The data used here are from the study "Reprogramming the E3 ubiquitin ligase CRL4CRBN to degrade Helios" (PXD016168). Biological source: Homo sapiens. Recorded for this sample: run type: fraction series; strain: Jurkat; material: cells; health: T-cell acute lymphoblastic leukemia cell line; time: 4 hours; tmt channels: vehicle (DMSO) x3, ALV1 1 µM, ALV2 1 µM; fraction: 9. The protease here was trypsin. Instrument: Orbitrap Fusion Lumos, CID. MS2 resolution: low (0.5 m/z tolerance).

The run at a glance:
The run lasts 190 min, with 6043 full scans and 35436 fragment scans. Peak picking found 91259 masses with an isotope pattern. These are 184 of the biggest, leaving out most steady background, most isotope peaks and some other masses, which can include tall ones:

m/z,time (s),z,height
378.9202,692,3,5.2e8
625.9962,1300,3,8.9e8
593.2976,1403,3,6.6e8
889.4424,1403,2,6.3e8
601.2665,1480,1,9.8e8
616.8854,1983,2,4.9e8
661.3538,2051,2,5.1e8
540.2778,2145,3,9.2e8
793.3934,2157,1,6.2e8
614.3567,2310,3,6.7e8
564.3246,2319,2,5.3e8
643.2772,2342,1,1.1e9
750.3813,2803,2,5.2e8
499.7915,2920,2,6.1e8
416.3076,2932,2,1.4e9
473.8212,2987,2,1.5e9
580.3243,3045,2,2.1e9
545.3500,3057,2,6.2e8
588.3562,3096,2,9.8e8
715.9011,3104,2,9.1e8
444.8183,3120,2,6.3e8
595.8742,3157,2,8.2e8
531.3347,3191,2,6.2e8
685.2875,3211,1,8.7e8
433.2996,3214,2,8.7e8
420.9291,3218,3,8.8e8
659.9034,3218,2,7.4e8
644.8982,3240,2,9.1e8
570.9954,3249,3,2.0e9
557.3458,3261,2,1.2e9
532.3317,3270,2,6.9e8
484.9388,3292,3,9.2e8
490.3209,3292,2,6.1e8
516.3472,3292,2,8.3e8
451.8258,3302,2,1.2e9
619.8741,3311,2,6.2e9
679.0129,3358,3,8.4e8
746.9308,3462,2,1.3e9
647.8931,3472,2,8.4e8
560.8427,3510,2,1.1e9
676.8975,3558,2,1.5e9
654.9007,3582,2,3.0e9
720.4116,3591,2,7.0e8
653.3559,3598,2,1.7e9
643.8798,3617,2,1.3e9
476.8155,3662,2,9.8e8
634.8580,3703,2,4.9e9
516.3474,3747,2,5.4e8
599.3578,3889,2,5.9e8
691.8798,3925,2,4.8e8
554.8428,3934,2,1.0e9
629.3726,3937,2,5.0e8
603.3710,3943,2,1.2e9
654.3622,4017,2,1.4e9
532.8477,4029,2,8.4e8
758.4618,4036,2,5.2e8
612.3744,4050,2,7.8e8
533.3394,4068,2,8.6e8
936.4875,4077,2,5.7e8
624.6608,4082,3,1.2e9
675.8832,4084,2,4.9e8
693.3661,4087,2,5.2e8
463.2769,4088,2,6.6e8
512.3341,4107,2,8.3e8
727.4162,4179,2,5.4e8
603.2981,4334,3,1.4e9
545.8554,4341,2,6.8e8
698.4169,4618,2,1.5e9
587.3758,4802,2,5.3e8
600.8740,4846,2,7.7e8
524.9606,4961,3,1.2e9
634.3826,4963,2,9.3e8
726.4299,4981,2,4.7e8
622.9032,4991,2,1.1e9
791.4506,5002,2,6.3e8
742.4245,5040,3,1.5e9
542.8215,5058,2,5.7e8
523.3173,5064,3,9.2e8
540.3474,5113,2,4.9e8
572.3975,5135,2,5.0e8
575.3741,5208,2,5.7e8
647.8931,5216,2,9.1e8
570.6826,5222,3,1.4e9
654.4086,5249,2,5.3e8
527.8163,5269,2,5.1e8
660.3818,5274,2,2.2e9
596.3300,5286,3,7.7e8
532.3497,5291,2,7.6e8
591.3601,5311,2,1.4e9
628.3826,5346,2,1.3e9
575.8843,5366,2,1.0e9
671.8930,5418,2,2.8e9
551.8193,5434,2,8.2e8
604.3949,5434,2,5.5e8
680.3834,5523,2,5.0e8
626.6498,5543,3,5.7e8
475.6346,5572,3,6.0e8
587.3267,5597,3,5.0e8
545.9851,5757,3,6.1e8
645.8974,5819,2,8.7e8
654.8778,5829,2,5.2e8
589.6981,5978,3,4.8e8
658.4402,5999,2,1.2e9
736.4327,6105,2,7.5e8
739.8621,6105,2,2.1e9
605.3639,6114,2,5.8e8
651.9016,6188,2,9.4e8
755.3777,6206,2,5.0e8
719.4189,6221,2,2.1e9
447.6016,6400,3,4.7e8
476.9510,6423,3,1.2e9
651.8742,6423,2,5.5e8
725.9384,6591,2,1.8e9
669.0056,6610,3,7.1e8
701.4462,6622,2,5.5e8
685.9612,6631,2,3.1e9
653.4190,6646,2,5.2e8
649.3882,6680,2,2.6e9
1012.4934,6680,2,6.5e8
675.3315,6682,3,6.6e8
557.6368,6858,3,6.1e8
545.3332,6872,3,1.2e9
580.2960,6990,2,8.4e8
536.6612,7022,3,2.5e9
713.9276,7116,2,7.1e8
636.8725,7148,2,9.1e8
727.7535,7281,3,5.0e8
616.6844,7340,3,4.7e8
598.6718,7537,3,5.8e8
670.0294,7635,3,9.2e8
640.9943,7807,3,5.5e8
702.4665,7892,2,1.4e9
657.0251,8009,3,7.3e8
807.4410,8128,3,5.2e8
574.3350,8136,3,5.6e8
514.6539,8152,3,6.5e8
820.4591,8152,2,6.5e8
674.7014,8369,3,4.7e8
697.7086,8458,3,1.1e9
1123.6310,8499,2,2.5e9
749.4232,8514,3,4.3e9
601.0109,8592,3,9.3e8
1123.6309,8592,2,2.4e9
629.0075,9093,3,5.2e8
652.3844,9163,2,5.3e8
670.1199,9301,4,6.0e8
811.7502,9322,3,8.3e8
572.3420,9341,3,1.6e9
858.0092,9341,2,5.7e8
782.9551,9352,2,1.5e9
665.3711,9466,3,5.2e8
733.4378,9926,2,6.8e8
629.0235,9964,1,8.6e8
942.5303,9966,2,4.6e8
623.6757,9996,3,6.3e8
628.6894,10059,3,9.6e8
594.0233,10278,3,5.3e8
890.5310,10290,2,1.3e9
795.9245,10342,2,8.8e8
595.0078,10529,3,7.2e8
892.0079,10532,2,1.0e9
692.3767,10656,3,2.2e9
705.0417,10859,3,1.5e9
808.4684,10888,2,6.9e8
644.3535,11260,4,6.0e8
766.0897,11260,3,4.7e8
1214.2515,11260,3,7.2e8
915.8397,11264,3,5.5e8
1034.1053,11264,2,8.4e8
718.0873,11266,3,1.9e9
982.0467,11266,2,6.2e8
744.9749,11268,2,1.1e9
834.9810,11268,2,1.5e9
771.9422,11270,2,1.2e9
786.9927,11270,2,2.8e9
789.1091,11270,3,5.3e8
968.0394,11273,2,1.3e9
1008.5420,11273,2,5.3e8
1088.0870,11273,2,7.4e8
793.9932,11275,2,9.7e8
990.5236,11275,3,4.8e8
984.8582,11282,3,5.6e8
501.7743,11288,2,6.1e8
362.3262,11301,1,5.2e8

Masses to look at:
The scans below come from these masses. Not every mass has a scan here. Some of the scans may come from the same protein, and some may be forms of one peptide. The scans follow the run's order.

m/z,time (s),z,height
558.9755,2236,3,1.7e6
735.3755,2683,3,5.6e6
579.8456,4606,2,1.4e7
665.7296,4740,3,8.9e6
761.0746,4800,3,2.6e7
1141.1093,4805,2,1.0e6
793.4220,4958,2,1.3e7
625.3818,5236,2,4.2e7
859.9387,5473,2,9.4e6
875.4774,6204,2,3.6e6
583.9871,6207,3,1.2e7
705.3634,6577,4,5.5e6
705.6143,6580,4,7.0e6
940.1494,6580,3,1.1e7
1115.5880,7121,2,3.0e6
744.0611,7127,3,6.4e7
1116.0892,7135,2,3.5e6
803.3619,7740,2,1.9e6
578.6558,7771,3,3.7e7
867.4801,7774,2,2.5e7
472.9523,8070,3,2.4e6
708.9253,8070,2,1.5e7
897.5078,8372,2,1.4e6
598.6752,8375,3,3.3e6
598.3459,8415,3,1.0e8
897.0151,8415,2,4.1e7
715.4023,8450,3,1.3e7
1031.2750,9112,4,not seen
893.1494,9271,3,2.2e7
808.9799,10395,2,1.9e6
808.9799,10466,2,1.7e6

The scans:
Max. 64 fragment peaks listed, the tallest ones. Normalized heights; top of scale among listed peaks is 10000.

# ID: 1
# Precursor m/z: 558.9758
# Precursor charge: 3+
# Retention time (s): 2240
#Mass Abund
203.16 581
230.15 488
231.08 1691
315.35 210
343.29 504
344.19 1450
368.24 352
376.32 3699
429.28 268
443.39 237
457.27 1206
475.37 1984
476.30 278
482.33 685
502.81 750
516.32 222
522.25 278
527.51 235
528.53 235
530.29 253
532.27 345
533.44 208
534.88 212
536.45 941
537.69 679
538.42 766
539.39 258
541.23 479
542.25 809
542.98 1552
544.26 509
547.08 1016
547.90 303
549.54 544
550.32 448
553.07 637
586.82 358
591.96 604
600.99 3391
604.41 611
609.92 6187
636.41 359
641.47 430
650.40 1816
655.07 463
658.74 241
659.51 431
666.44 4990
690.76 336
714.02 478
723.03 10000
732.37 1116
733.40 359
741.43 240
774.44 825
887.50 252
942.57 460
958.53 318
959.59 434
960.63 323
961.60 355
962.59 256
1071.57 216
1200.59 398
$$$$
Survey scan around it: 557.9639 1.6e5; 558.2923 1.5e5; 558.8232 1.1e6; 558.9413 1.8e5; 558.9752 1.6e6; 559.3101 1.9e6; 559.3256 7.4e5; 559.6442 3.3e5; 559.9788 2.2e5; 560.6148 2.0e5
Labelled peaks:
m/z 203.16: a2
m/z 231.08: b2
m/z 344.19: b3
m/z 376.32: y1
m/z 429.28: a4
m/z 457.27: b4
m/z 475.37: y2
m/z 476.30: y2 iso1
m/z 502.81: y6^2+
m/z 536.45: b9^2+
m/z 538.42: b5-18
m/z 539.39: b5-18 iso1
m/z 600.99: b10^2+
m/z 604.41: y3
m/z 609.92: y8^2+
m/z 650.40: b11^2+
m/z 666.44: y9^2+
m/z 723.03: y10^2+
m/z 942.57: b8
m/z 1071.57: b9
m/z 1200.59: b10
Top hit: TELLVDRDEEVK[+229.1629], probability 99%

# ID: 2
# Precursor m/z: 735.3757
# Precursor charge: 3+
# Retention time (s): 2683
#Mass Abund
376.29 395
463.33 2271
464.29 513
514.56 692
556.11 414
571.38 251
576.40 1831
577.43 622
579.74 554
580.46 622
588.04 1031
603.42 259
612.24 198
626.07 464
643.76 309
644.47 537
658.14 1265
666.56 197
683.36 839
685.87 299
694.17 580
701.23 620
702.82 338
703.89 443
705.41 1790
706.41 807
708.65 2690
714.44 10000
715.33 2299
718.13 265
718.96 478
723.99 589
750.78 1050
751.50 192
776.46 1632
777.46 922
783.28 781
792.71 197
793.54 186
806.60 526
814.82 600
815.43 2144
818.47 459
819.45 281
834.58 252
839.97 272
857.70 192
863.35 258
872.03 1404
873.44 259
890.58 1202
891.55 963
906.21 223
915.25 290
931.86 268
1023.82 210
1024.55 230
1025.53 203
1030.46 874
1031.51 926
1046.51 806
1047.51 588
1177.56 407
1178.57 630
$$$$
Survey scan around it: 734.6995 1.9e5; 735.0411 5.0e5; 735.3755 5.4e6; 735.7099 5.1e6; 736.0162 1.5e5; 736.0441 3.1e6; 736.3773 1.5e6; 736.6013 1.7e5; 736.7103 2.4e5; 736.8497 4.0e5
Labelled peaks:
m/z 376.29: y1
m/z 463.33: y2
m/z 464.29: y2 iso1
m/z 576.40: y3
m/z 577.43: y3 iso1
m/z 658.14: b9^2+
m/z 685.87: y10^2+
m/z 705.41: y4
m/z 706.41: y4 iso1
m/z 714.44: b10^2+
m/z 750.78: b11^2+
m/z 776.46: y5
m/z 777.46: y5 iso1
m/z 890.58: y6
m/z 1046.51: b7
m/z 1047.51: b7 iso1
m/z 1177.56: b8
Top hit: [+229.1629]-IM[+15.9949]EQSPDMHNAEISK[+229.1629], probability 75% or [+229.1629]-IMEQSPDM[+15.9949]HNAEISK[+229.1629], probability 25%

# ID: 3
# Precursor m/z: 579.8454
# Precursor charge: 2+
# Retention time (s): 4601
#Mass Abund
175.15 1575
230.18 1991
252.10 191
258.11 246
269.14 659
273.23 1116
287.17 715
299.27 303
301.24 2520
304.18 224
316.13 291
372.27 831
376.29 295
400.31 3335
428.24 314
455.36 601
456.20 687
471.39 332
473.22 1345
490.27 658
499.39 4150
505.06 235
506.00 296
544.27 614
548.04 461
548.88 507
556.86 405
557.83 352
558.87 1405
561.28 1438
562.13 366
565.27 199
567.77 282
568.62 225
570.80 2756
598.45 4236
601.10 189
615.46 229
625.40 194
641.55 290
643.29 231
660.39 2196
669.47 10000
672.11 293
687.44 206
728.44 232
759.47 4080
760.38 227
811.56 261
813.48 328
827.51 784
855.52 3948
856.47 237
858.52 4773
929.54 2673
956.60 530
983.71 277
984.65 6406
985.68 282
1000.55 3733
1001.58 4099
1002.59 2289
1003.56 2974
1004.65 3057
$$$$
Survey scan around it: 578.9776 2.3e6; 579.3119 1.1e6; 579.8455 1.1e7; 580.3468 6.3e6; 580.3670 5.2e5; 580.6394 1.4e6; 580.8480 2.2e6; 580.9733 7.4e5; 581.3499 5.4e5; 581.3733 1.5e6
Labelled peaks:
m/z 175.15: y1
m/z 273.23: a1
m/z 287.17: y2-17
m/z 301.24: b1
m/z 304.18: y2
m/z 372.27: a2
m/z 400.31: b2
m/z 471.39: a3
m/z 473.22: y3-17
m/z 490.27: y3
m/z 499.39: b3
m/z 544.27: y4-17
m/z 561.28: y4
m/z 562.13: y4 iso1
m/z 570.80: precursor-18^2+
m/z 598.45: b4
m/z 643.29: y5-17
m/z 660.39: y5
m/z 669.47: b5
m/z 759.47: y6
m/z 760.38: y6 iso1
m/z 855.52: b6
m/z 856.47: b6 iso1
m/z 858.52: y7
m/z 956.60: a7
m/z 984.65: b7
m/z 985.68: b7 iso1
Top hit: [+229.1629]-AVVVAWER, probability 99%

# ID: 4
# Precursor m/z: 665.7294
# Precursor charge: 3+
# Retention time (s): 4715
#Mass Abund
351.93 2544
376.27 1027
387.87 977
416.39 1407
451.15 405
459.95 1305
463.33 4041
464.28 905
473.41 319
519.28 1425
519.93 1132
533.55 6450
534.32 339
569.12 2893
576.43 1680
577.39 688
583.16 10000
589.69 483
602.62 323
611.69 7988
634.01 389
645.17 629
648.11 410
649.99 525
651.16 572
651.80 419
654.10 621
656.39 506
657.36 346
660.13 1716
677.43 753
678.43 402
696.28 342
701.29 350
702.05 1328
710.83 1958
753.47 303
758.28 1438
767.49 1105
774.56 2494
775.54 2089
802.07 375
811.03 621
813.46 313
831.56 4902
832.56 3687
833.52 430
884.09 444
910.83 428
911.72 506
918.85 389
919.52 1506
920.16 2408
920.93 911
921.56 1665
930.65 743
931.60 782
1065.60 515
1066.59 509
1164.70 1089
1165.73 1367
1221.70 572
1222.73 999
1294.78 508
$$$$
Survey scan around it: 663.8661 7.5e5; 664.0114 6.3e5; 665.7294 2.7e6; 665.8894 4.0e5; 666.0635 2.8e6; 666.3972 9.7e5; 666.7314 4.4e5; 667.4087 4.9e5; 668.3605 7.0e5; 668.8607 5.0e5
Labelled peaks:
m/z 351.93: b2^2+
m/z 376.27: y1
m/z 387.87: y5^2+
m/z 416.39: y6^2+ or b3^2+
m/z 459.95: b4^2+
m/z 463.33: y2
m/z 464.28: y2 iso1
m/z 533.55: b5^2+
m/z 576.43: y3
m/z 577.39: y3 iso1
m/z 583.16: y9^2+ or b6^2+
m/z 611.69: b7^2+
m/z 677.43: y4
m/z 678.43: y4 iso1
m/z 710.83: b9^2+
m/z 774.56: y5
m/z 831.56: y6 or b3
m/z 930.65: y7
m/z 1065.60: b5
m/z 1164.70: y9 or b6
m/z 1221.70: b7
Top hit: [+229.1629]-K[+229.1629]DESFVGPTLSK[+229.1629], probability 99%

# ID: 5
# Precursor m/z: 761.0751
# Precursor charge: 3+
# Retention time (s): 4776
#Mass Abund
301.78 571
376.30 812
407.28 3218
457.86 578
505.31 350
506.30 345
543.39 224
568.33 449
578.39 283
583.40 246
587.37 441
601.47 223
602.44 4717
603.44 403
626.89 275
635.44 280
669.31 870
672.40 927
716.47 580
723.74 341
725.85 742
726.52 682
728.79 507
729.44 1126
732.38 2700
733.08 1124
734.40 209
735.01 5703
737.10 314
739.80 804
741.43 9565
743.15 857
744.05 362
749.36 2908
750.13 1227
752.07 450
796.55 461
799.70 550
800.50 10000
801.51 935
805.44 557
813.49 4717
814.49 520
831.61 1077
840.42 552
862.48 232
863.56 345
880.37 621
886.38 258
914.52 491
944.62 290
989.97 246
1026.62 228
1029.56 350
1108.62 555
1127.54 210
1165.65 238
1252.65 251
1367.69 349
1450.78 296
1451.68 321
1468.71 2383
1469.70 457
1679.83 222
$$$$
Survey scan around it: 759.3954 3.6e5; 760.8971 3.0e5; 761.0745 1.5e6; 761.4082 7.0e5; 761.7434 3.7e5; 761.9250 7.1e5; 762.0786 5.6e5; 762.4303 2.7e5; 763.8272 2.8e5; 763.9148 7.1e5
Labelled peaks:
m/z 301.78: y3^2+
m/z 376.30: y1
m/z 407.28: y5^2+
m/z 457.86: y6^2+
m/z 505.31: y2
m/z 543.39: b3
m/z 578.39: y9-18^2+
m/z 583.40: b9^2+
m/z 587.37: y9^2+
m/z 602.44: y3
m/z 603.44: y3 iso1
m/z 626.89: b10^2+
m/z 635.44: y10-18^2+
m/z 672.40: b4
m/z 716.47: y4
m/z 725.85: b12-18^2+
m/z 732.38: y12-18^2+
m/z 735.01: b12^2+
m/z 741.43: y12^2+
m/z 800.50: b5
m/z 801.51: b5 iso1
m/z 805.44: y13^2+
m/z 813.49: y5
m/z 814.49: y5 iso1
m/z 831.61: b14-18^2+
m/z 840.42: b14^2+
m/z 914.52: y6
m/z 944.62: b16-18^2+
m/z 1029.56: y7
m/z 1108.62: b8
m/z 1165.65: b9
m/z 1252.65: b10
m/z 1367.69: b11
m/z 1450.78: b12-18
m/z 1468.71: b12
m/z 1469.70: b12 iso1
m/z 1679.83: b14
Top hit: [+229.1629]-ISLEQPPNGSDTPNPEK[+229.1629], probability 99%

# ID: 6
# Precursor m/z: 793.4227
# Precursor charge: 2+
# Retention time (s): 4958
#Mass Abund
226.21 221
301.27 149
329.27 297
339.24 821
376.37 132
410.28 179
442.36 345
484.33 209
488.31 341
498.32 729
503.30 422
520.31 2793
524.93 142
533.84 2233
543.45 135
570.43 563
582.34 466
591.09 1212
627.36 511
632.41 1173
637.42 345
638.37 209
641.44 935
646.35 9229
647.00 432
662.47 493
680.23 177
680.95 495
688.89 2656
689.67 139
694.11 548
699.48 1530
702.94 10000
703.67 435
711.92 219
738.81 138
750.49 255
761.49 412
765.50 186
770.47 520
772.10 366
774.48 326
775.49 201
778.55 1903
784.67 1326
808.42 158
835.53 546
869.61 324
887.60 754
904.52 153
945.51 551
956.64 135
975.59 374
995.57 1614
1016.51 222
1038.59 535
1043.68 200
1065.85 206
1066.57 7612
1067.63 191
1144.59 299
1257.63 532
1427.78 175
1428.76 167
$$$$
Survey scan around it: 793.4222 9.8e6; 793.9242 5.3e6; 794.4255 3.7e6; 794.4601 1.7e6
Labelled peaks:
m/z 301.27: a1
m/z 329.27: b1
m/z 442.36: b2
m/z 498.32: b7^2+
m/z 503.30: y4-17
m/z 520.31: y4
m/z 533.84: b8^2+
m/z 570.43: b3
m/z 582.34: b9^2+
m/z 641.44: b4
m/z 646.35: b10^2+
m/z 702.94: b11^2+
m/z 750.49: a5
m/z 761.49: b5-17
m/z 778.55: b5
m/z 784.67: precursor-18^2+
m/z 835.53: b6
m/z 945.51: y8
m/z 995.57: b7
m/z 1016.51: y9
m/z 1038.59: a8
m/z 1066.57: b8
m/z 1067.63: b8 iso1
m/z 1144.59: y10
m/z 1257.63: y11
Top hit: [+229.1629]-VLQAHGC[+57.0215]APQLY, probability 99%

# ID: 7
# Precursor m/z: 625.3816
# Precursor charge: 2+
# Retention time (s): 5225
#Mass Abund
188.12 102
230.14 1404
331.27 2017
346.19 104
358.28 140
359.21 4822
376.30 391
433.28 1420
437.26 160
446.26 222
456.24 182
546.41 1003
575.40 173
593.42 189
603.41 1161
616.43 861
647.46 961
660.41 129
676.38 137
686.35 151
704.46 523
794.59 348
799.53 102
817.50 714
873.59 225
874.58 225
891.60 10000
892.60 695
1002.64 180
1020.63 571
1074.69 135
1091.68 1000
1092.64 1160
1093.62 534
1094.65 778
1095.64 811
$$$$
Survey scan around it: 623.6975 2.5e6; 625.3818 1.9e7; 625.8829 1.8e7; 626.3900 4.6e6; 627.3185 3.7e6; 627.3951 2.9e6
Labelled peaks:
m/z 331.27: a1
m/z 358.28: y1-18
m/z 359.21: b1
m/z 376.30: y1
m/z 433.28: y2
m/z 446.26: y6^2+
m/z 546.41: y3
m/z 575.40: a3
m/z 603.41: b3
m/z 616.43: precursor-18^2+
m/z 647.46: y4
m/z 704.46: b4
m/z 794.59: y5
m/z 799.53: b5-18
m/z 817.50: b5
m/z 873.59: y6-18
m/z 891.60: y6
m/z 892.60: y6 iso1
Top hit: [+229.1629]-EPFTLGK[+229.1629], probability 99%

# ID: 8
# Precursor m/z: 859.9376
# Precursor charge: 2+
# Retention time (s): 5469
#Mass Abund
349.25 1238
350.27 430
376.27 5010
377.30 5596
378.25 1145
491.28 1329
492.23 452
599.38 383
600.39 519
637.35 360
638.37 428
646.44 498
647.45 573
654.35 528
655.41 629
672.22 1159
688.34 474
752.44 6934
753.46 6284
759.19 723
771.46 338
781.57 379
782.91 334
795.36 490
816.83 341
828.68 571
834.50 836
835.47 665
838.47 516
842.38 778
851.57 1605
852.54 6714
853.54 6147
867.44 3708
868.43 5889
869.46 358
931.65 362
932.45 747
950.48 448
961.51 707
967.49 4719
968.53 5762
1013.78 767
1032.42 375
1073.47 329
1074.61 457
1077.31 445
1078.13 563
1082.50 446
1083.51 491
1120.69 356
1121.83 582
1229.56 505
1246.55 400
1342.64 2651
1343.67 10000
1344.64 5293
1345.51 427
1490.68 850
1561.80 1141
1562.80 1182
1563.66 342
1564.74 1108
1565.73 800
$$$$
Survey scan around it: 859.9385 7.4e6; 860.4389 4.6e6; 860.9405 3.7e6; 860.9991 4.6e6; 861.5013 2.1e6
Labelled peaks:
m/z 349.25: a1
m/z 376.27: y1
m/z 377.30: b1
m/z 378.25: b1 iso1
m/z 491.28: y2
m/z 492.23: y2 iso1
m/z 654.35: y3
m/z 672.22: y9^2+
m/z 752.44: b4
m/z 834.50: y5-18
m/z 852.54: y5
m/z 867.44: b5
m/z 950.48: y6-17
m/z 967.49: y6
m/z 1082.50: y7
m/z 1342.64: y9
m/z 1343.67: b9
m/z 1344.64: b9 iso1
Top hit: [+229.1629]-FPYDDPTYDK[+229.1629], probability 99%

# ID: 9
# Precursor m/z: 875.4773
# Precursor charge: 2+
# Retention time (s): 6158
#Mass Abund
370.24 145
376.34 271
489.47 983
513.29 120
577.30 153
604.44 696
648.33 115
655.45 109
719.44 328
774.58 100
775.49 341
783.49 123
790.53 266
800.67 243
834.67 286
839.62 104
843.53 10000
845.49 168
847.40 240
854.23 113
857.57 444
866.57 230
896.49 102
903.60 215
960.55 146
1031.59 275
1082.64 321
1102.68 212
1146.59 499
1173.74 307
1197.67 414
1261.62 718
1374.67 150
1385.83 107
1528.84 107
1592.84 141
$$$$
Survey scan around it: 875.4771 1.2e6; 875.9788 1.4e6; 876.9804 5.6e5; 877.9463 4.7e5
Labelled peaks:
m/z 376.34: y1
m/z 489.47: y2
m/z 577.30: b3
m/z 604.44: y3
m/z 648.33: b4
m/z 790.53: y5
m/z 847.40: b6
m/z 866.57: precursor-18^2+
m/z 903.60: y6
m/z 960.55: b7
m/z 1102.68: y8
m/z 1146.59: b9
m/z 1173.74: y9
m/z 1261.62: b10
Top hit: [+229.1629]-AM[+15.9949]EAAQLADDLK[+229.1629], probability 99%

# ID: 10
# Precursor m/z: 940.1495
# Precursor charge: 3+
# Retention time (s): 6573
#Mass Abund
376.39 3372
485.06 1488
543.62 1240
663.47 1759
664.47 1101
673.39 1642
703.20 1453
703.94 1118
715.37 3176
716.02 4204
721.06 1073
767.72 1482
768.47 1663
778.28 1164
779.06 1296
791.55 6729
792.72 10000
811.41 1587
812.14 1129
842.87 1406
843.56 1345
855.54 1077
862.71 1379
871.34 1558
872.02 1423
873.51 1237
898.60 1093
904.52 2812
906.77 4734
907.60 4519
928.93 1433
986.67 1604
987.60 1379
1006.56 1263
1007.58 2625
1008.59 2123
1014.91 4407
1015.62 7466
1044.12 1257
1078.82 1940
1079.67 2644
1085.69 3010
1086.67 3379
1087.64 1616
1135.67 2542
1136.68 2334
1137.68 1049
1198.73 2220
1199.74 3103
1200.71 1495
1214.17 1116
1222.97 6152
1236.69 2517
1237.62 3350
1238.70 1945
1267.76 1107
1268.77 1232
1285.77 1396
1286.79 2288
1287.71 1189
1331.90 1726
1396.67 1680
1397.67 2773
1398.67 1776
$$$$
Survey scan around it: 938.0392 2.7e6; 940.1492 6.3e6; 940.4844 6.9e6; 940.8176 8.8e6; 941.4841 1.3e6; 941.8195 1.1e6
Labelled peaks:
m/z 376.39: y1
m/z 663.47: y4
m/z 673.39: b4
m/z 703.20: b11-18^2+
m/z 716.02: y19^3+
m/z 767.72: y13^2+
m/z 768.47: b5-18
m/z 791.55: y6
m/z 855.54: b6-18
m/z 871.34: b14^2+
m/z 873.51: b6
m/z 906.77: b15^2+
m/z 986.67: b7
m/z 1007.58: y8
m/z 1008.59: y8 iso1
m/z 1014.91: b17^2+
m/z 1078.82: b19^2+
m/z 1085.69: b8
m/z 1135.67: y10
m/z 1198.73: b9
m/z 1236.69: y11
m/z 1267.76: b10-18
m/z 1268.77: b10-17
m/z 1285.77: b10
m/z 1396.67: y12
Top hit: [+229.1629]-NEAELSLVLSHC[+57.0215]TGATDGATADK[+229.1629], probability 99%

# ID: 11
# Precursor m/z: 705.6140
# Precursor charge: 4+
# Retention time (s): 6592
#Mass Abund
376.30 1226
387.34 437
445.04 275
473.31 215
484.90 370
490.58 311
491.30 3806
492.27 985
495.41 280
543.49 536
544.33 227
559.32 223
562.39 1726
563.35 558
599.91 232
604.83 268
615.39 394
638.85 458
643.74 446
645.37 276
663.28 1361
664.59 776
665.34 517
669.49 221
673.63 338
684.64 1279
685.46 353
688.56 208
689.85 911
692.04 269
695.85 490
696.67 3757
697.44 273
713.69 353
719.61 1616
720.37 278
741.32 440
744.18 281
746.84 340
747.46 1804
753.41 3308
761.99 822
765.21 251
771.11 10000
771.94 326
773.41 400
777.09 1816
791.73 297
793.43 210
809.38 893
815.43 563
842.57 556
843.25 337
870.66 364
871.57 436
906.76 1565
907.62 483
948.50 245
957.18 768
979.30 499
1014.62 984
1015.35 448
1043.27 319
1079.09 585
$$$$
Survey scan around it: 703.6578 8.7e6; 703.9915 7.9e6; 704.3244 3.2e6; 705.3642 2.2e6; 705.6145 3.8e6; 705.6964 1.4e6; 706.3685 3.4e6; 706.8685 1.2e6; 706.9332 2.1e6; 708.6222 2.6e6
Labelled peaks:
m/z 376.30: y1
m/z 491.30: y2
m/z 492.27: y2 iso1
m/z 562.39: y3
m/z 563.35: y3 iso1
m/z 663.28: y4
m/z 689.85: y12-18^2+
m/z 773.41: y6-18
m/z 842.57: b13^2+
m/z 906.76: b15^2+
m/z 1014.62: b17^2+
Top hit: [+229.1629]-NEAELSLVLSHC[+57.0215]TGATDGATADK[+229.1629] picked at isotope +1, probability 99%

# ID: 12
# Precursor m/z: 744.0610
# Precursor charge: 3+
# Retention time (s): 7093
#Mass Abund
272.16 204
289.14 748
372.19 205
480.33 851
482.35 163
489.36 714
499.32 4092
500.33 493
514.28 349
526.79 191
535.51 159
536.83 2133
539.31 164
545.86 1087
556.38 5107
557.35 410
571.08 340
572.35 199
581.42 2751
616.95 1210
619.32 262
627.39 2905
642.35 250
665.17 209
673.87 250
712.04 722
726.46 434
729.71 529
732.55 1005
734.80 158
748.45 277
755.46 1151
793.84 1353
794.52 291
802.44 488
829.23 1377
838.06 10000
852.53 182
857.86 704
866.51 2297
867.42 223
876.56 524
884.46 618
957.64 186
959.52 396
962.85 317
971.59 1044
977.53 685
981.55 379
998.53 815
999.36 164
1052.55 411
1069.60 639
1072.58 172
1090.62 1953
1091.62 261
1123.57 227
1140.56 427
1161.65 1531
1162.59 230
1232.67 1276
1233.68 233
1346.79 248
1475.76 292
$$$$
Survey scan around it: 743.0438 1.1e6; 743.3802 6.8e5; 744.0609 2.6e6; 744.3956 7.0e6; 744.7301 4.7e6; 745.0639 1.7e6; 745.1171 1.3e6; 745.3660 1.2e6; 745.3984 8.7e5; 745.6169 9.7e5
Labelled peaks:
m/z 272.16: y2-17
m/z 289.14: y2
m/z 499.32: y4
m/z 500.33: y4 iso1
m/z 545.86: b7^2+
m/z 556.38: y5
m/z 557.35: y5 iso1
m/z 571.08: y11^2+
m/z 581.42: b8^2+
m/z 616.95: b9^2+
m/z 619.32: b3
m/z 627.39: y6
m/z 673.87: b10^2+
m/z 748.45: b4
m/z 755.46: y7
m/z 793.84: b12-18^2+ or b12-17^2+
m/z 802.44: b12^2+
m/z 829.23: b13-18^2+
m/z 838.06: b13^2+
m/z 866.51: b14^2+ or y8-18
m/z 876.56: b5
m/z 884.46: y8
m/z 959.52: b6-18
m/z 971.59: b16^2+
m/z 977.53: b6
m/z 998.53: y9
m/z 999.36: y9 iso1
m/z 1052.55: y10-17
m/z 1069.60: y10
m/z 1090.62: b7
m/z 1091.62: b7 iso1
m/z 1123.57: y11-17
m/z 1140.56: y11
m/z 1161.65: b8
m/z 1162.59: b8 iso1
m/z 1232.67: b9
m/z 1233.68: b9 iso1
m/z 1346.79: b10
m/z 1475.76: b11
Top hit: [+229.1629]-IEFEQTLAANEQAGPINR, probability 99%

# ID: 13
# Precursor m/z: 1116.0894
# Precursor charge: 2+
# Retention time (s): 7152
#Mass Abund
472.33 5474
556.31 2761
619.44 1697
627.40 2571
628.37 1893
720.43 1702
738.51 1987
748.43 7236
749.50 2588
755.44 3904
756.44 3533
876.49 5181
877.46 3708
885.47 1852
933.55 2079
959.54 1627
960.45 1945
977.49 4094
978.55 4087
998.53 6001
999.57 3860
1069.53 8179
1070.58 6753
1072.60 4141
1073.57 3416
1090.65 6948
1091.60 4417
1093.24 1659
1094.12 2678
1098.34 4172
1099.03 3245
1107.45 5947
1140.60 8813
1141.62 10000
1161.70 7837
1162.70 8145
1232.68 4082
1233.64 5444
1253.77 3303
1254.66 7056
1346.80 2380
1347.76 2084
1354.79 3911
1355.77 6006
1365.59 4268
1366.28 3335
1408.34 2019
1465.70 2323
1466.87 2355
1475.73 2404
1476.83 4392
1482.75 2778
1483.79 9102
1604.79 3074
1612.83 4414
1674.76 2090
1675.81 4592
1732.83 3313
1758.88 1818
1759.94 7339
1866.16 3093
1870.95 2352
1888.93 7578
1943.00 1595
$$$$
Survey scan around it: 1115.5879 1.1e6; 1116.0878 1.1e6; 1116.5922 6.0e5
Against scan 12, the neutral mass is about 1.00 Da heavier. Recurring here: scan 12's b6, b7, b8, b9, b10, b11, y5 and y6.
Labelled peaks:
m/z 472.33: b2
m/z 556.31: y5
m/z 619.44: b3
m/z 627.40: y6
m/z 720.43: a4
m/z 738.51: y7-18
m/z 748.43: b4
m/z 749.50: b4 iso1
m/z 756.44: y7
m/z 876.49: b5
m/z 877.46: b5 iso1
m/z 885.47: y8
m/z 959.54: b6-18
m/z 960.45: b6-17
m/z 977.49: b6
m/z 999.57: y9
m/z 1070.58: y10
m/z 1072.60: b7-18
m/z 1073.57: b7-18 iso1
m/z 1090.65: b7
m/z 1091.60: b7 iso1
m/z 1107.45: precursor-18^2+
m/z 1141.62: y11
m/z 1161.70: b8
m/z 1232.68: b9
m/z 1254.66: y12
m/z 1346.80: b10
m/z 1347.76: b10 iso1
m/z 1355.77: y13
m/z 1465.70: y14-18
m/z 1475.73: b11
m/z 1483.79: y14
m/z 1604.79: b12
m/z 1612.83: y15
m/z 1675.81: b13
m/z 1732.83: b14
m/z 1759.94: y16
m/z 1870.95: y17-18
m/z 1888.93: y17
m/z 1943.00: b16
Top hit: [+229.1629]-IEFEQTLAANEQ[+0.9840]AGPINR, probability 85%

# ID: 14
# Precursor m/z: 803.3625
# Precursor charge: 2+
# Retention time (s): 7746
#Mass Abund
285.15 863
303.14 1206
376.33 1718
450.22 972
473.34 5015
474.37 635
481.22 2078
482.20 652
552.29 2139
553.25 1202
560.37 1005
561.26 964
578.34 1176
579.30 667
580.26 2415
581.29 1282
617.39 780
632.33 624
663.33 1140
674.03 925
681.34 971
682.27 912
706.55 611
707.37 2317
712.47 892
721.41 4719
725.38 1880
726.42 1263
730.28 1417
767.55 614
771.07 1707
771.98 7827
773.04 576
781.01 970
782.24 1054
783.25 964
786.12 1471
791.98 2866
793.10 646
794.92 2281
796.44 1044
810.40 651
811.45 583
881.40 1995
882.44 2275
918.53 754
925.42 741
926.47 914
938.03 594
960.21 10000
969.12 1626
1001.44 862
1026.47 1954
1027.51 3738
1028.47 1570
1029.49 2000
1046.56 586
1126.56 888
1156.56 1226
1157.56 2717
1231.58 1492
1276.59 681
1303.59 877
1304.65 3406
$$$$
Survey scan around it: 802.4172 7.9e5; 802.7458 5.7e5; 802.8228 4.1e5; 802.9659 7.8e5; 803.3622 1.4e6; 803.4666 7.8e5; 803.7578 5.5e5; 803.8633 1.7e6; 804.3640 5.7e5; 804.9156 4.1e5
Labelled peaks: none made
Top hit: not identified

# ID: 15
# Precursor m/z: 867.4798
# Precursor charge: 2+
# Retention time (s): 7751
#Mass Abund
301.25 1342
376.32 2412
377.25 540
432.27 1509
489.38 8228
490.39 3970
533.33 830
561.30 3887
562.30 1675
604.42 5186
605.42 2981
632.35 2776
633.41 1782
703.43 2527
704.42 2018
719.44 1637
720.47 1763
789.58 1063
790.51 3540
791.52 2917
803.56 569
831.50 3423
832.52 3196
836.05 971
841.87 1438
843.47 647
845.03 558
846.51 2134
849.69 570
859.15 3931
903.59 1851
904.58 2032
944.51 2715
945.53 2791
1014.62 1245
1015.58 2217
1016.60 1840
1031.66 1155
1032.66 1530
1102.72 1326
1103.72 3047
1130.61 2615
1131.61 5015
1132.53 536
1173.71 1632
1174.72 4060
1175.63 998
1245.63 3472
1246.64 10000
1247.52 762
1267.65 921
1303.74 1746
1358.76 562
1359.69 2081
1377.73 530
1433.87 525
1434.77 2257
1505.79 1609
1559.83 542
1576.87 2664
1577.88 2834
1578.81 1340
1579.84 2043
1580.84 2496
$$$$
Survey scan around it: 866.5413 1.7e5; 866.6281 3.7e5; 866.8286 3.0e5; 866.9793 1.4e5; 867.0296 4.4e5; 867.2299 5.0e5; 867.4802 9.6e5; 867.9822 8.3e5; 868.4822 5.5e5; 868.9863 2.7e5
Compared with scan 9, this peptide measures about 16.00 Da lighter. Shared peaks include scan 9's y1, y2, y3, y5, y6, y8 and y9. Moved by the same mass: that scan's b3 to 561.30, b4 to 632.35, b6 to 831.50, b7 to 944.51, b9 to 1130.61.
Labelled peaks:
m/z 301.25: b1
m/z 376.32: y1
m/z 377.25: y1 iso1
m/z 432.27: b2
m/z 489.38: y2
m/z 533.33: a3
m/z 561.30: b3
m/z 562.30: b3 iso1
m/z 604.42: y3
m/z 632.35: b4
m/z 703.43: b5
m/z 719.44: y4
m/z 790.51: y5
m/z 803.56: a6
m/z 831.50: b6
m/z 903.59: y6
m/z 944.51: b7
m/z 1014.62: y7-17
m/z 1015.58: b8
m/z 1031.66: y7
m/z 1102.72: y8
m/z 1130.61: b9
m/z 1173.71: y9
m/z 1245.63: b10
m/z 1358.76: b11
m/z 1433.87: y11
Top hit: [+229.1629]-AMEAAQLADDLK[+229.1629], probability 99%

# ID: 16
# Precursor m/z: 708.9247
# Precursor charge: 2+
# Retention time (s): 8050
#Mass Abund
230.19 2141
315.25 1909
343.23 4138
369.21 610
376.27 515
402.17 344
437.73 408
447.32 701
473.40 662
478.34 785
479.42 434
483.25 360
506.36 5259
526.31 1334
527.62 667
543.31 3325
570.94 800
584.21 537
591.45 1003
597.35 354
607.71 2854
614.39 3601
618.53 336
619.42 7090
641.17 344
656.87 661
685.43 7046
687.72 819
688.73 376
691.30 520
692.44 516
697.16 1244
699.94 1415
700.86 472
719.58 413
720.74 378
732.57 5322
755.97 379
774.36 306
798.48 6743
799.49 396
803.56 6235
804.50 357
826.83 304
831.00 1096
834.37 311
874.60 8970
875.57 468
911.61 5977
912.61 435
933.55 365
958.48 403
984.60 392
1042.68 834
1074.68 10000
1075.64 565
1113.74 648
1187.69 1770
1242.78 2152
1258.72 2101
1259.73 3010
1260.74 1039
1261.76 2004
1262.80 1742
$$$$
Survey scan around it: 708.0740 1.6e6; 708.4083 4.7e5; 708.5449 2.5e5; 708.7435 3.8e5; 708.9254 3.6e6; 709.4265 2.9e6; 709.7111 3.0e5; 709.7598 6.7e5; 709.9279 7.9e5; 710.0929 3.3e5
Labelled peaks:
m/z 315.25: a1
m/z 343.23: b1 or y7^2+
m/z 447.32: y9-18^2+
m/z 478.34: a2
m/z 506.36: b2
m/z 526.31: y5-17
m/z 543.31: y5
m/z 591.45: a3
m/z 597.35: y6-17
m/z 614.39: y6
m/z 619.42: b3
m/z 685.43: y7
m/z 699.94: precursor-18^2+
m/z 732.57: b4
m/z 798.48: y8
m/z 799.49: y8 iso1
m/z 803.56: b5
m/z 804.50: b5 iso1
m/z 874.60: b6
m/z 875.57: b6 iso1
m/z 911.61: y9
m/z 912.61: y9 iso1
m/z 1042.68: b8
m/z 1074.68: y10
m/z 1075.64: y10 iso1
m/z 1113.74: b9
m/z 1242.78: b10
Top hit: [+229.1629]-LYLLAAPAAER, probability 99%

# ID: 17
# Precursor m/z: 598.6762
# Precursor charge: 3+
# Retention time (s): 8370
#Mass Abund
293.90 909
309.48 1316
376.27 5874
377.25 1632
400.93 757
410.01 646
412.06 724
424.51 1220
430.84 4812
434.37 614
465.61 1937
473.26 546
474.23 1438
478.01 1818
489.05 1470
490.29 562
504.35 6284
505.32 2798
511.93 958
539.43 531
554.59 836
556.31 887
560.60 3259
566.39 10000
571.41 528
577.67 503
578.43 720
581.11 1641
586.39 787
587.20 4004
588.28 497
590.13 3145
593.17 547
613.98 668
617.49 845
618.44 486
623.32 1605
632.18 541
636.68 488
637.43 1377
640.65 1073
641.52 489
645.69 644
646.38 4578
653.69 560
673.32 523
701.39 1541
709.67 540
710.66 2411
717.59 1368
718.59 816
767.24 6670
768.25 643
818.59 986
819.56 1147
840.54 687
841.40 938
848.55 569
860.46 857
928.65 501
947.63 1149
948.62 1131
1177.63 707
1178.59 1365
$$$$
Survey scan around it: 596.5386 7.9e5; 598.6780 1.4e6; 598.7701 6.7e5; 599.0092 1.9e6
Labelled peaks:
m/z 309.48: y3^2+
m/z 376.27: y1
m/z 400.93: b5-18^2+
m/z 410.01: b5^2+
m/z 424.51: y5^2+
m/z 474.23: b6^2+
m/z 489.05: y6^2+
m/z 504.35: y2
m/z 505.32: y2 iso1
m/z 539.43: y7^2+
m/z 586.39: b3-18
m/z 617.49: y3
m/z 717.59: b4
m/z 718.59: b4 iso1
m/z 818.59: b5
m/z 947.63: b6
m/z 1177.63: b8
Top hit: [+229.1629]-FLNLTEN[+0.9840]DIQK[+229.1629], probability 90%

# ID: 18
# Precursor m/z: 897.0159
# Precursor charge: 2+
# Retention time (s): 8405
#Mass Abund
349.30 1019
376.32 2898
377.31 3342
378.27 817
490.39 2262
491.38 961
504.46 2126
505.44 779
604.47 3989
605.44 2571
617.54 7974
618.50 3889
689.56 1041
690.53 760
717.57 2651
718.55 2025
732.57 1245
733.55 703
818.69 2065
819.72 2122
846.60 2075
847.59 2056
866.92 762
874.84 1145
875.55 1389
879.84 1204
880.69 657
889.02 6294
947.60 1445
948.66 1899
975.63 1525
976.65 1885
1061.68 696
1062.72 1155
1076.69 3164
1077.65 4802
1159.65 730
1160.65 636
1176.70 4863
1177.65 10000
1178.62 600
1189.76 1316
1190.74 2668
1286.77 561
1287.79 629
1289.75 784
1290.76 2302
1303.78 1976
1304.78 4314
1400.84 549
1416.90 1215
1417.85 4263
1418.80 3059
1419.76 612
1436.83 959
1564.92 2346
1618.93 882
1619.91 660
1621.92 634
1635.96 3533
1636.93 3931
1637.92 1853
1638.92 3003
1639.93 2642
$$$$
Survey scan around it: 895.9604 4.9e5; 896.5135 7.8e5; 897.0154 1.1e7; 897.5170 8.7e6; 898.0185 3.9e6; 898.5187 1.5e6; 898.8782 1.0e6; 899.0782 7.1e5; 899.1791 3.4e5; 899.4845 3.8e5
Compared with scan 17, this peptide measures about 0.99 Da lighter. The peaks in common include scan 17's b4, b5, b6, y1, y2 and y3.
Labelled peaks:
m/z 349.30: a1
m/z 376.32: y1
m/z 377.31: b1
m/z 378.27: b1 iso1
m/z 490.39: b2
m/z 491.38: b2 iso1
m/z 504.46: y2
m/z 505.44: y2 iso1
m/z 604.47: b3
m/z 617.54: y3
m/z 618.50: y3 iso1
m/z 689.56: a4
m/z 717.57: b4
m/z 732.57: y4
m/z 733.55: y4 iso1
m/z 818.69: b5
m/z 846.60: y5
m/z 947.60: b6
m/z 975.63: y6
m/z 1061.68: b7
m/z 1076.69: y7
m/z 1159.65: b8-17
m/z 1160.65: b8-17 iso1
m/z 1176.70: b8
m/z 1189.76: y8
m/z 1286.77: y9-17
m/z 1289.75: b9
m/z 1303.78: y9
m/z 1400.84: b10-17
m/z 1416.90: y10
m/z 1417.85: b10
m/z 1418.80: b10 iso1
Top hit: [+229.1629]-FLNLTENDIQK[+229.1629], probability 99%

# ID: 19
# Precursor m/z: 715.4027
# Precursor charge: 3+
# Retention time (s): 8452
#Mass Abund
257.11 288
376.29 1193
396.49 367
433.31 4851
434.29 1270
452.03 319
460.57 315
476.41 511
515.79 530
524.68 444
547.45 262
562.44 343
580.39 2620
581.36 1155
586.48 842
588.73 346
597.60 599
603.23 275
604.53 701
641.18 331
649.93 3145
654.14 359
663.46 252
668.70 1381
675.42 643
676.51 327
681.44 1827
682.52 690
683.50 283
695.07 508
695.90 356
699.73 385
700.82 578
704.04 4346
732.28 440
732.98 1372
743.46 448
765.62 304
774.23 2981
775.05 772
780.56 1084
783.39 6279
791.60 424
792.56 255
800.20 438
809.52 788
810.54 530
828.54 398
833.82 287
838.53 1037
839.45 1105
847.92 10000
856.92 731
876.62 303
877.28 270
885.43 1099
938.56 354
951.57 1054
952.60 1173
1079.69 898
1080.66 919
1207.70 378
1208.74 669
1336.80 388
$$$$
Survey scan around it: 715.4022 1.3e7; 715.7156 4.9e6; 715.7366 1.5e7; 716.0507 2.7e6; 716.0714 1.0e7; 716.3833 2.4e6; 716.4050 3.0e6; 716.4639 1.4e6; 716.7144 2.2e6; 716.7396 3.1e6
Labelled peaks:
m/z 376.29: y1
m/z 433.31: y2
m/z 434.29: y2 iso1
m/z 580.39: y3
m/z 581.36: y3 iso1
m/z 604.53: b8^2+
m/z 663.46: y4-18
m/z 668.70: b9^2+
m/z 675.42: b4
m/z 676.51: b4 iso1
m/z 681.44: y4
m/z 682.52: y4 iso1
m/z 774.23: b11-18^2+
m/z 783.39: b11^2+
m/z 809.52: y5
m/z 838.53: b5
m/z 847.92: b12-18^2+ or b12-17^2+
m/z 951.57: b6
m/z 1079.69: b7
m/z 1207.70: b8
Top hit: [+229.1629]-QGFLYLQQQQTFGK[+229.1629], probability 99%

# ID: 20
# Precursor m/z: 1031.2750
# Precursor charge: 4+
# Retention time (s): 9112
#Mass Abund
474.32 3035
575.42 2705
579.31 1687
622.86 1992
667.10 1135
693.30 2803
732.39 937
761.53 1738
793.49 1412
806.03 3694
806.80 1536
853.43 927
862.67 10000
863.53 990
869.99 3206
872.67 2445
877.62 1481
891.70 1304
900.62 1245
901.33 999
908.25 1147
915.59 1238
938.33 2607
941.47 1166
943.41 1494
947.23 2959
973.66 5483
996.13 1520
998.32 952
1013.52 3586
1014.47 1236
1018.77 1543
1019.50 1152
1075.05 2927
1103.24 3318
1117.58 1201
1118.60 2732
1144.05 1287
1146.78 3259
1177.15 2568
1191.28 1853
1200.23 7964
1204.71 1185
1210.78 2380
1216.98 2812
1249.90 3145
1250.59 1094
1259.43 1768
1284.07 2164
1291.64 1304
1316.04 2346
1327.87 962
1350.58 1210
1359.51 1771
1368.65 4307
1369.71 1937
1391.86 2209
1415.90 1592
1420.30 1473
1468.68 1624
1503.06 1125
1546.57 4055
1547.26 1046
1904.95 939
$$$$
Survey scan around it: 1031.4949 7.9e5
Labelled peaks:
m/z 474.32: y4
m/z 575.42: y5
m/z 579.31: b9^2+
m/z 622.86: b10^2+
m/z 761.53: y7
m/z 872.67: b15^2+
m/z 900.62: b6
m/z 908.25: b16^2+
m/z 915.59: y18^2+ or y9-18
m/z 973.66: b17^2+
m/z 1013.52: y10-17
m/z 1014.47: y10-17 iso1
m/z 1103.24: b20^2+
m/z 1117.58: y11
m/z 1146.78: b21^2+
m/z 1204.71: y12
m/z 1259.43: b23^2+
m/z 1291.64: y13
m/z 1316.04: b24^2+
m/z 1359.51: b25^2+
m/z 1415.90: b26^2+
m/z 1503.06: b28^2+
m/z 1547.26: y32^2+
Top hit: [+229.1629]-RDISAQEGASPASLMAMGTTSPQLSLSSSPTASVTPTTR picked at isotope +1, probability 98%

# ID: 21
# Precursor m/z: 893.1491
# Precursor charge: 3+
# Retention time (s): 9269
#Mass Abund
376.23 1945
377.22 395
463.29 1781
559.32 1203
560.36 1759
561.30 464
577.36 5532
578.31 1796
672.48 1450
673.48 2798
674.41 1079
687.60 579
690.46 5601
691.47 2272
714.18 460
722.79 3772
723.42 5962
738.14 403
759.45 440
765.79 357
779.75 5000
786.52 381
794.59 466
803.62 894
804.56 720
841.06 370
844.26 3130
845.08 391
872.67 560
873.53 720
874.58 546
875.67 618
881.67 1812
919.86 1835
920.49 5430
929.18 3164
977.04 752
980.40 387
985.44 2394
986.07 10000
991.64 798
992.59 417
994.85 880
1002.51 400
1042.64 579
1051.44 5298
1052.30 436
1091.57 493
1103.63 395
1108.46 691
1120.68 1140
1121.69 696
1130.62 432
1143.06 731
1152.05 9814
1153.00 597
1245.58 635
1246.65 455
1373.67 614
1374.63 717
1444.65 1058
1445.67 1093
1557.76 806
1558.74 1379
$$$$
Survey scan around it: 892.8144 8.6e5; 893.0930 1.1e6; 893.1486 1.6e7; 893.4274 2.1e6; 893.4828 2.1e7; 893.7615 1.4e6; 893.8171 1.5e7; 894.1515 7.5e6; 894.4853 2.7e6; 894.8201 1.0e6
Labelled peaks:
m/z 376.23: y1
m/z 377.22: y1 iso1
m/z 463.29: y2
m/z 559.32: b3
m/z 560.36: y3-17
m/z 561.30: y3-17 iso1
m/z 577.36: y3
m/z 578.31: y3 iso1
m/z 672.48: b4 or y4-18
m/z 673.48: y4-17
m/z 674.41: y4-17 iso1
m/z 687.60: b10^2+
m/z 690.46: y4
m/z 691.47: y4 iso1
m/z 722.79: b11^2+
m/z 759.45: b5
m/z 779.75: b12^2+
m/z 786.52: y5-17
m/z 803.62: y5
m/z 844.26: b13^2+
m/z 873.53: y6-17
m/z 929.18: b15-18^2+
m/z 985.44: b7-17 or b16-18^2+
m/z 991.64: y7
m/z 992.59: y7 iso1
m/z 994.85: b16^2+ or y16-18^2+
m/z 1002.51: b7
m/z 1051.44: b17^2+
m/z 1103.63: y8-17
m/z 1120.68: y8
m/z 1121.69: y8 iso1
m/z 1130.62: b8
m/z 1152.05: b19^2+
m/z 1245.58: b9
m/z 1246.65: b9 iso1
m/z 1373.67: b10
m/z 1444.65: b11
m/z 1445.67: b11 iso1
m/z 1557.76: b12
Top hit: [+229.1629]-VTELSDQQDQAIETSILNSK[+229.1629], probability 99%

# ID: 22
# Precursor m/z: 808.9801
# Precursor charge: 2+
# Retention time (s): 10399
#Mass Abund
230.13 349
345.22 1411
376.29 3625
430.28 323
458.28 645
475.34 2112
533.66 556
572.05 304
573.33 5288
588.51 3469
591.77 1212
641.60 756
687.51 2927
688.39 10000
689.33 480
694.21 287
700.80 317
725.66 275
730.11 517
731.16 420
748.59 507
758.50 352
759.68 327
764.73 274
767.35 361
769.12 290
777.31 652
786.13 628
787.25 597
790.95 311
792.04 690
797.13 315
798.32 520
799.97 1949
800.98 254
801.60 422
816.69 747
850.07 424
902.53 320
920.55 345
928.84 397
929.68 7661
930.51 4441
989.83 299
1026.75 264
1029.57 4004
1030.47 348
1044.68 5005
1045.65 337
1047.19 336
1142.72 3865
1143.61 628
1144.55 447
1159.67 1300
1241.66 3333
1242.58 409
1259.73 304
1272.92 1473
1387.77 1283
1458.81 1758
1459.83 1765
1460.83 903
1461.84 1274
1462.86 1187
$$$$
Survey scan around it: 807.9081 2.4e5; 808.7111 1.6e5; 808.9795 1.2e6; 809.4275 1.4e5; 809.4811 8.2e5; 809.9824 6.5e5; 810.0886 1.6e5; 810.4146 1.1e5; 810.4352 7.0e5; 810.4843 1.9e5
Labelled peaks:
m/z 345.22: b1
m/z 376.29: y1
m/z 430.28: a2
m/z 458.28: b2
m/z 475.34: y2
m/z 573.33: b3
m/z 588.51: y3
m/z 687.51: y4
m/z 688.39: b4
m/z 689.33: b4 iso1
m/z 799.97: precursor-18^2+
m/z 801.60: b5
m/z 816.69: y5
m/z 902.53: a6
m/z 929.68: y6
m/z 1026.75: y7-18
m/z 1029.57: b7
m/z 1030.47: b7 iso1
m/z 1044.68: y7
m/z 1045.65: y7 iso1
m/z 1142.72: b8
m/z 1143.61: b8 iso1
m/z 1159.67: y8
m/z 1241.66: b9
m/z 1242.58: b9 iso1
m/z 1272.92: y9
Top hit: [+229.1629]-DLDDLEVLVK[+229.1629], probability 99%

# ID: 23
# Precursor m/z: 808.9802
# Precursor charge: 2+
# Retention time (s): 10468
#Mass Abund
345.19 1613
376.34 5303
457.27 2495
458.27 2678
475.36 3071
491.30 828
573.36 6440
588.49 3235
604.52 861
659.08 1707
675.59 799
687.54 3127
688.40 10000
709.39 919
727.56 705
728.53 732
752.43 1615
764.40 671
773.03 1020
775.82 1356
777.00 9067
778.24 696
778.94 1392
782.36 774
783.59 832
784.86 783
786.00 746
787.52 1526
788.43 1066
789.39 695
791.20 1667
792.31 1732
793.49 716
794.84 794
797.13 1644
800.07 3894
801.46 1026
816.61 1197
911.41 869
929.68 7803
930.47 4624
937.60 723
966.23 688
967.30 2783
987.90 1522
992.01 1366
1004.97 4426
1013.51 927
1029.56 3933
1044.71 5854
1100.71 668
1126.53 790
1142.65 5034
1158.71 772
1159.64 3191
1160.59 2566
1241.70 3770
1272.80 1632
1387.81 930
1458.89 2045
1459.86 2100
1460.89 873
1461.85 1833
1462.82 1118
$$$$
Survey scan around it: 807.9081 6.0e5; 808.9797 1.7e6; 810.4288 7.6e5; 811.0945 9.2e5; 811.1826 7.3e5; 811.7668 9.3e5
Same precursor as scan 22. The peaks in common include that scan's y2, y3, y4, y5, y6, y7, y8 and y9.
Labelled peaks:
m/z 345.19: b1
m/z 376.34: y1
m/z 458.27: b2
m/z 475.36: y2
m/z 573.36: b3
m/z 588.49: y3
m/z 687.54: y4
m/z 688.40: b4
m/z 800.07: precursor-18^2+
m/z 801.46: b5
m/z 816.61: y5
m/z 929.68: y6
m/z 1029.56: b7
m/z 1044.71: y7
m/z 1142.65: b8
m/z 1159.64: y8
m/z 1160.59: y8 iso1
m/z 1241.70: b9
m/z 1272.80: y9
Top hit: [+229.1629]-DLDDLEVLVK[+229.1629], probability 99%

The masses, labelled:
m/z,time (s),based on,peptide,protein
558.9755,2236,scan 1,TELLVDRDEEVK[+229.1629],ETNK1
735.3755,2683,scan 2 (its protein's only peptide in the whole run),[+229.1629]-IM[+15.9949]EQSPDMHNAEISK[+229.1629] (site uncertain),SOX11 (or a close relative) (rests on one peptide)
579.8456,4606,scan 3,[+229.1629]-AVVVAWER,VPS16
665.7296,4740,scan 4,[+229.1629]-K[+229.1629]DESFVGPTLSK[+229.1629],AGGF1
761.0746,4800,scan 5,[+229.1629]-ISLEQPPNGSDTPNPEK[+229.1629],DDX20
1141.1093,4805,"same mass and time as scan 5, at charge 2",[+229.1629]-ISLEQPPNGSDTPNPEK[+229.1629],DDX20
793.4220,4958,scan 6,[+229.1629]-VLQAHGC[+57.0215]APQLY,ETNK1
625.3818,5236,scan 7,[+229.1629]-EPFTLGK[+229.1629],LCP2
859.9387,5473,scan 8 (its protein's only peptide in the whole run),[+229.1629]-FPYDDPTYDK[+229.1629],LTO1 (rests on one peptide)
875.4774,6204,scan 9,[+229.1629]-AM[+15.9949]EAAQLADDLK[+229.1629],RNF20
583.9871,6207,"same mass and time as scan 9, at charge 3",[+229.1629]-AM[+15.9949]EAAQLADDLK[+229.1629],RNF20
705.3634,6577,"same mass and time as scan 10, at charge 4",[+229.1629]-NEAELSLVLSHC[+57.0215]TGATDGATADK[+229.1629],VPS16
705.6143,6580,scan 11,[+229.1629]-NEAELSLVLSHC[+57.0215]TGATDGATADK[+229.1629] picked at isotope +1,VPS16
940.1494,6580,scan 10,[+229.1629]-NEAELSLVLSHC[+57.0215]TGATDGATADK[+229.1629],VPS16
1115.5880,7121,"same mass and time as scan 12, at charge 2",[+229.1629]-IEFEQTLAANEQAGPINR,RNF20
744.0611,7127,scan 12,[+229.1629]-IEFEQTLAANEQAGPINR,RNF20
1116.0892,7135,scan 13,[+229.1629]-IEFEQTLAANEQ[+0.9840]AGPINR,RNF20
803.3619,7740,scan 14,not assigned,-
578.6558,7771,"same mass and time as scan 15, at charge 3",[+229.1629]-AMEAAQLADDLK[+229.1629],RNF20
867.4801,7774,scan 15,[+229.1629]-AMEAAQLADDLK[+229.1629],RNF20
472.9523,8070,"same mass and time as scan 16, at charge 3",[+229.1629]-LYLLAAPAAER,DOK2
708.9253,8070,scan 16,[+229.1629]-LYLLAAPAAER,DOK2
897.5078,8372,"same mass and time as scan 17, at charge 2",[+229.1629]-FLNLTEN[+0.9840]DIQK[+229.1629],LCP2
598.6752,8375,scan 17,[+229.1629]-FLNLTEN[+0.9840]DIQK[+229.1629],LCP2
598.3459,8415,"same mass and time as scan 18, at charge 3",[+229.1629]-FLNLTENDIQK[+229.1629],LCP2
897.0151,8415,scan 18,[+229.1629]-FLNLTENDIQK[+229.1629],LCP2
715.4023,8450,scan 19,[+229.1629]-QGFLYLQQQQTFGK[+229.1629],DOK2
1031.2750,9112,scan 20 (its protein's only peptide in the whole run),[+229.1629]-RDISAQEGASPASLMAMGTTSPQLSLSSSPTASVTPTTR picked at isotope +1,SPECC1L (rests on one peptide)
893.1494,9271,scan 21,[+229.1629]-VTELSDQQDQAIETSILNSK[+229.1629],AGGF1
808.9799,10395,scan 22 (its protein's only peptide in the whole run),[+229.1629]-DLDDLEVLVK[+229.1629],PRPF40B (rests on one peptide)
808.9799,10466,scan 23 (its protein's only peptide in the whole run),[+229.1629]-DLDDLEVLVK[+229.1629],PRPF40B (rests on one peptide)

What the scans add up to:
- Scans 1 and 6: 2 peptides of Ethanolamine kinase 1 (ETNK1, Q9HBU6). These scans cover residues 173-184 and 188-199 of its 452 residues.
- Scans 3, 10 and 11: 2 peptides of Vacuolar protein sorting-associated protein 16 homolog (VPS16, Q9H269). These scans cover residues 280-287 and 806-828 of its 839 residues.
- Scans 4 and 21: 2 peptides of Angiogenic factor with G patch and FHA domains 1 (AGGF1, Q8N302). These scans cover residues 121-140 and 540-551 of its 714 residues.
- Scans 7, 17 and 18: 2 peptides of Lymphocyte cytosolic protein 2 (LCP2, Q13094). These scans cover residues 46-56 and 253-259 of its 533 residues.
- Scans 9, 12, 13 and 15: 2 peptides of E3 ubiquitin-protein ligase BRE1A (RNF20, Q5VTR2). These scans cover residues 457-474 and 837-848 of its 975 residues.
- Scans 16 and 19: 2 peptides of Docking protein 2 (DOK2, O60496). These scans cover residues 8-21 and 92-102 of its 412 residues.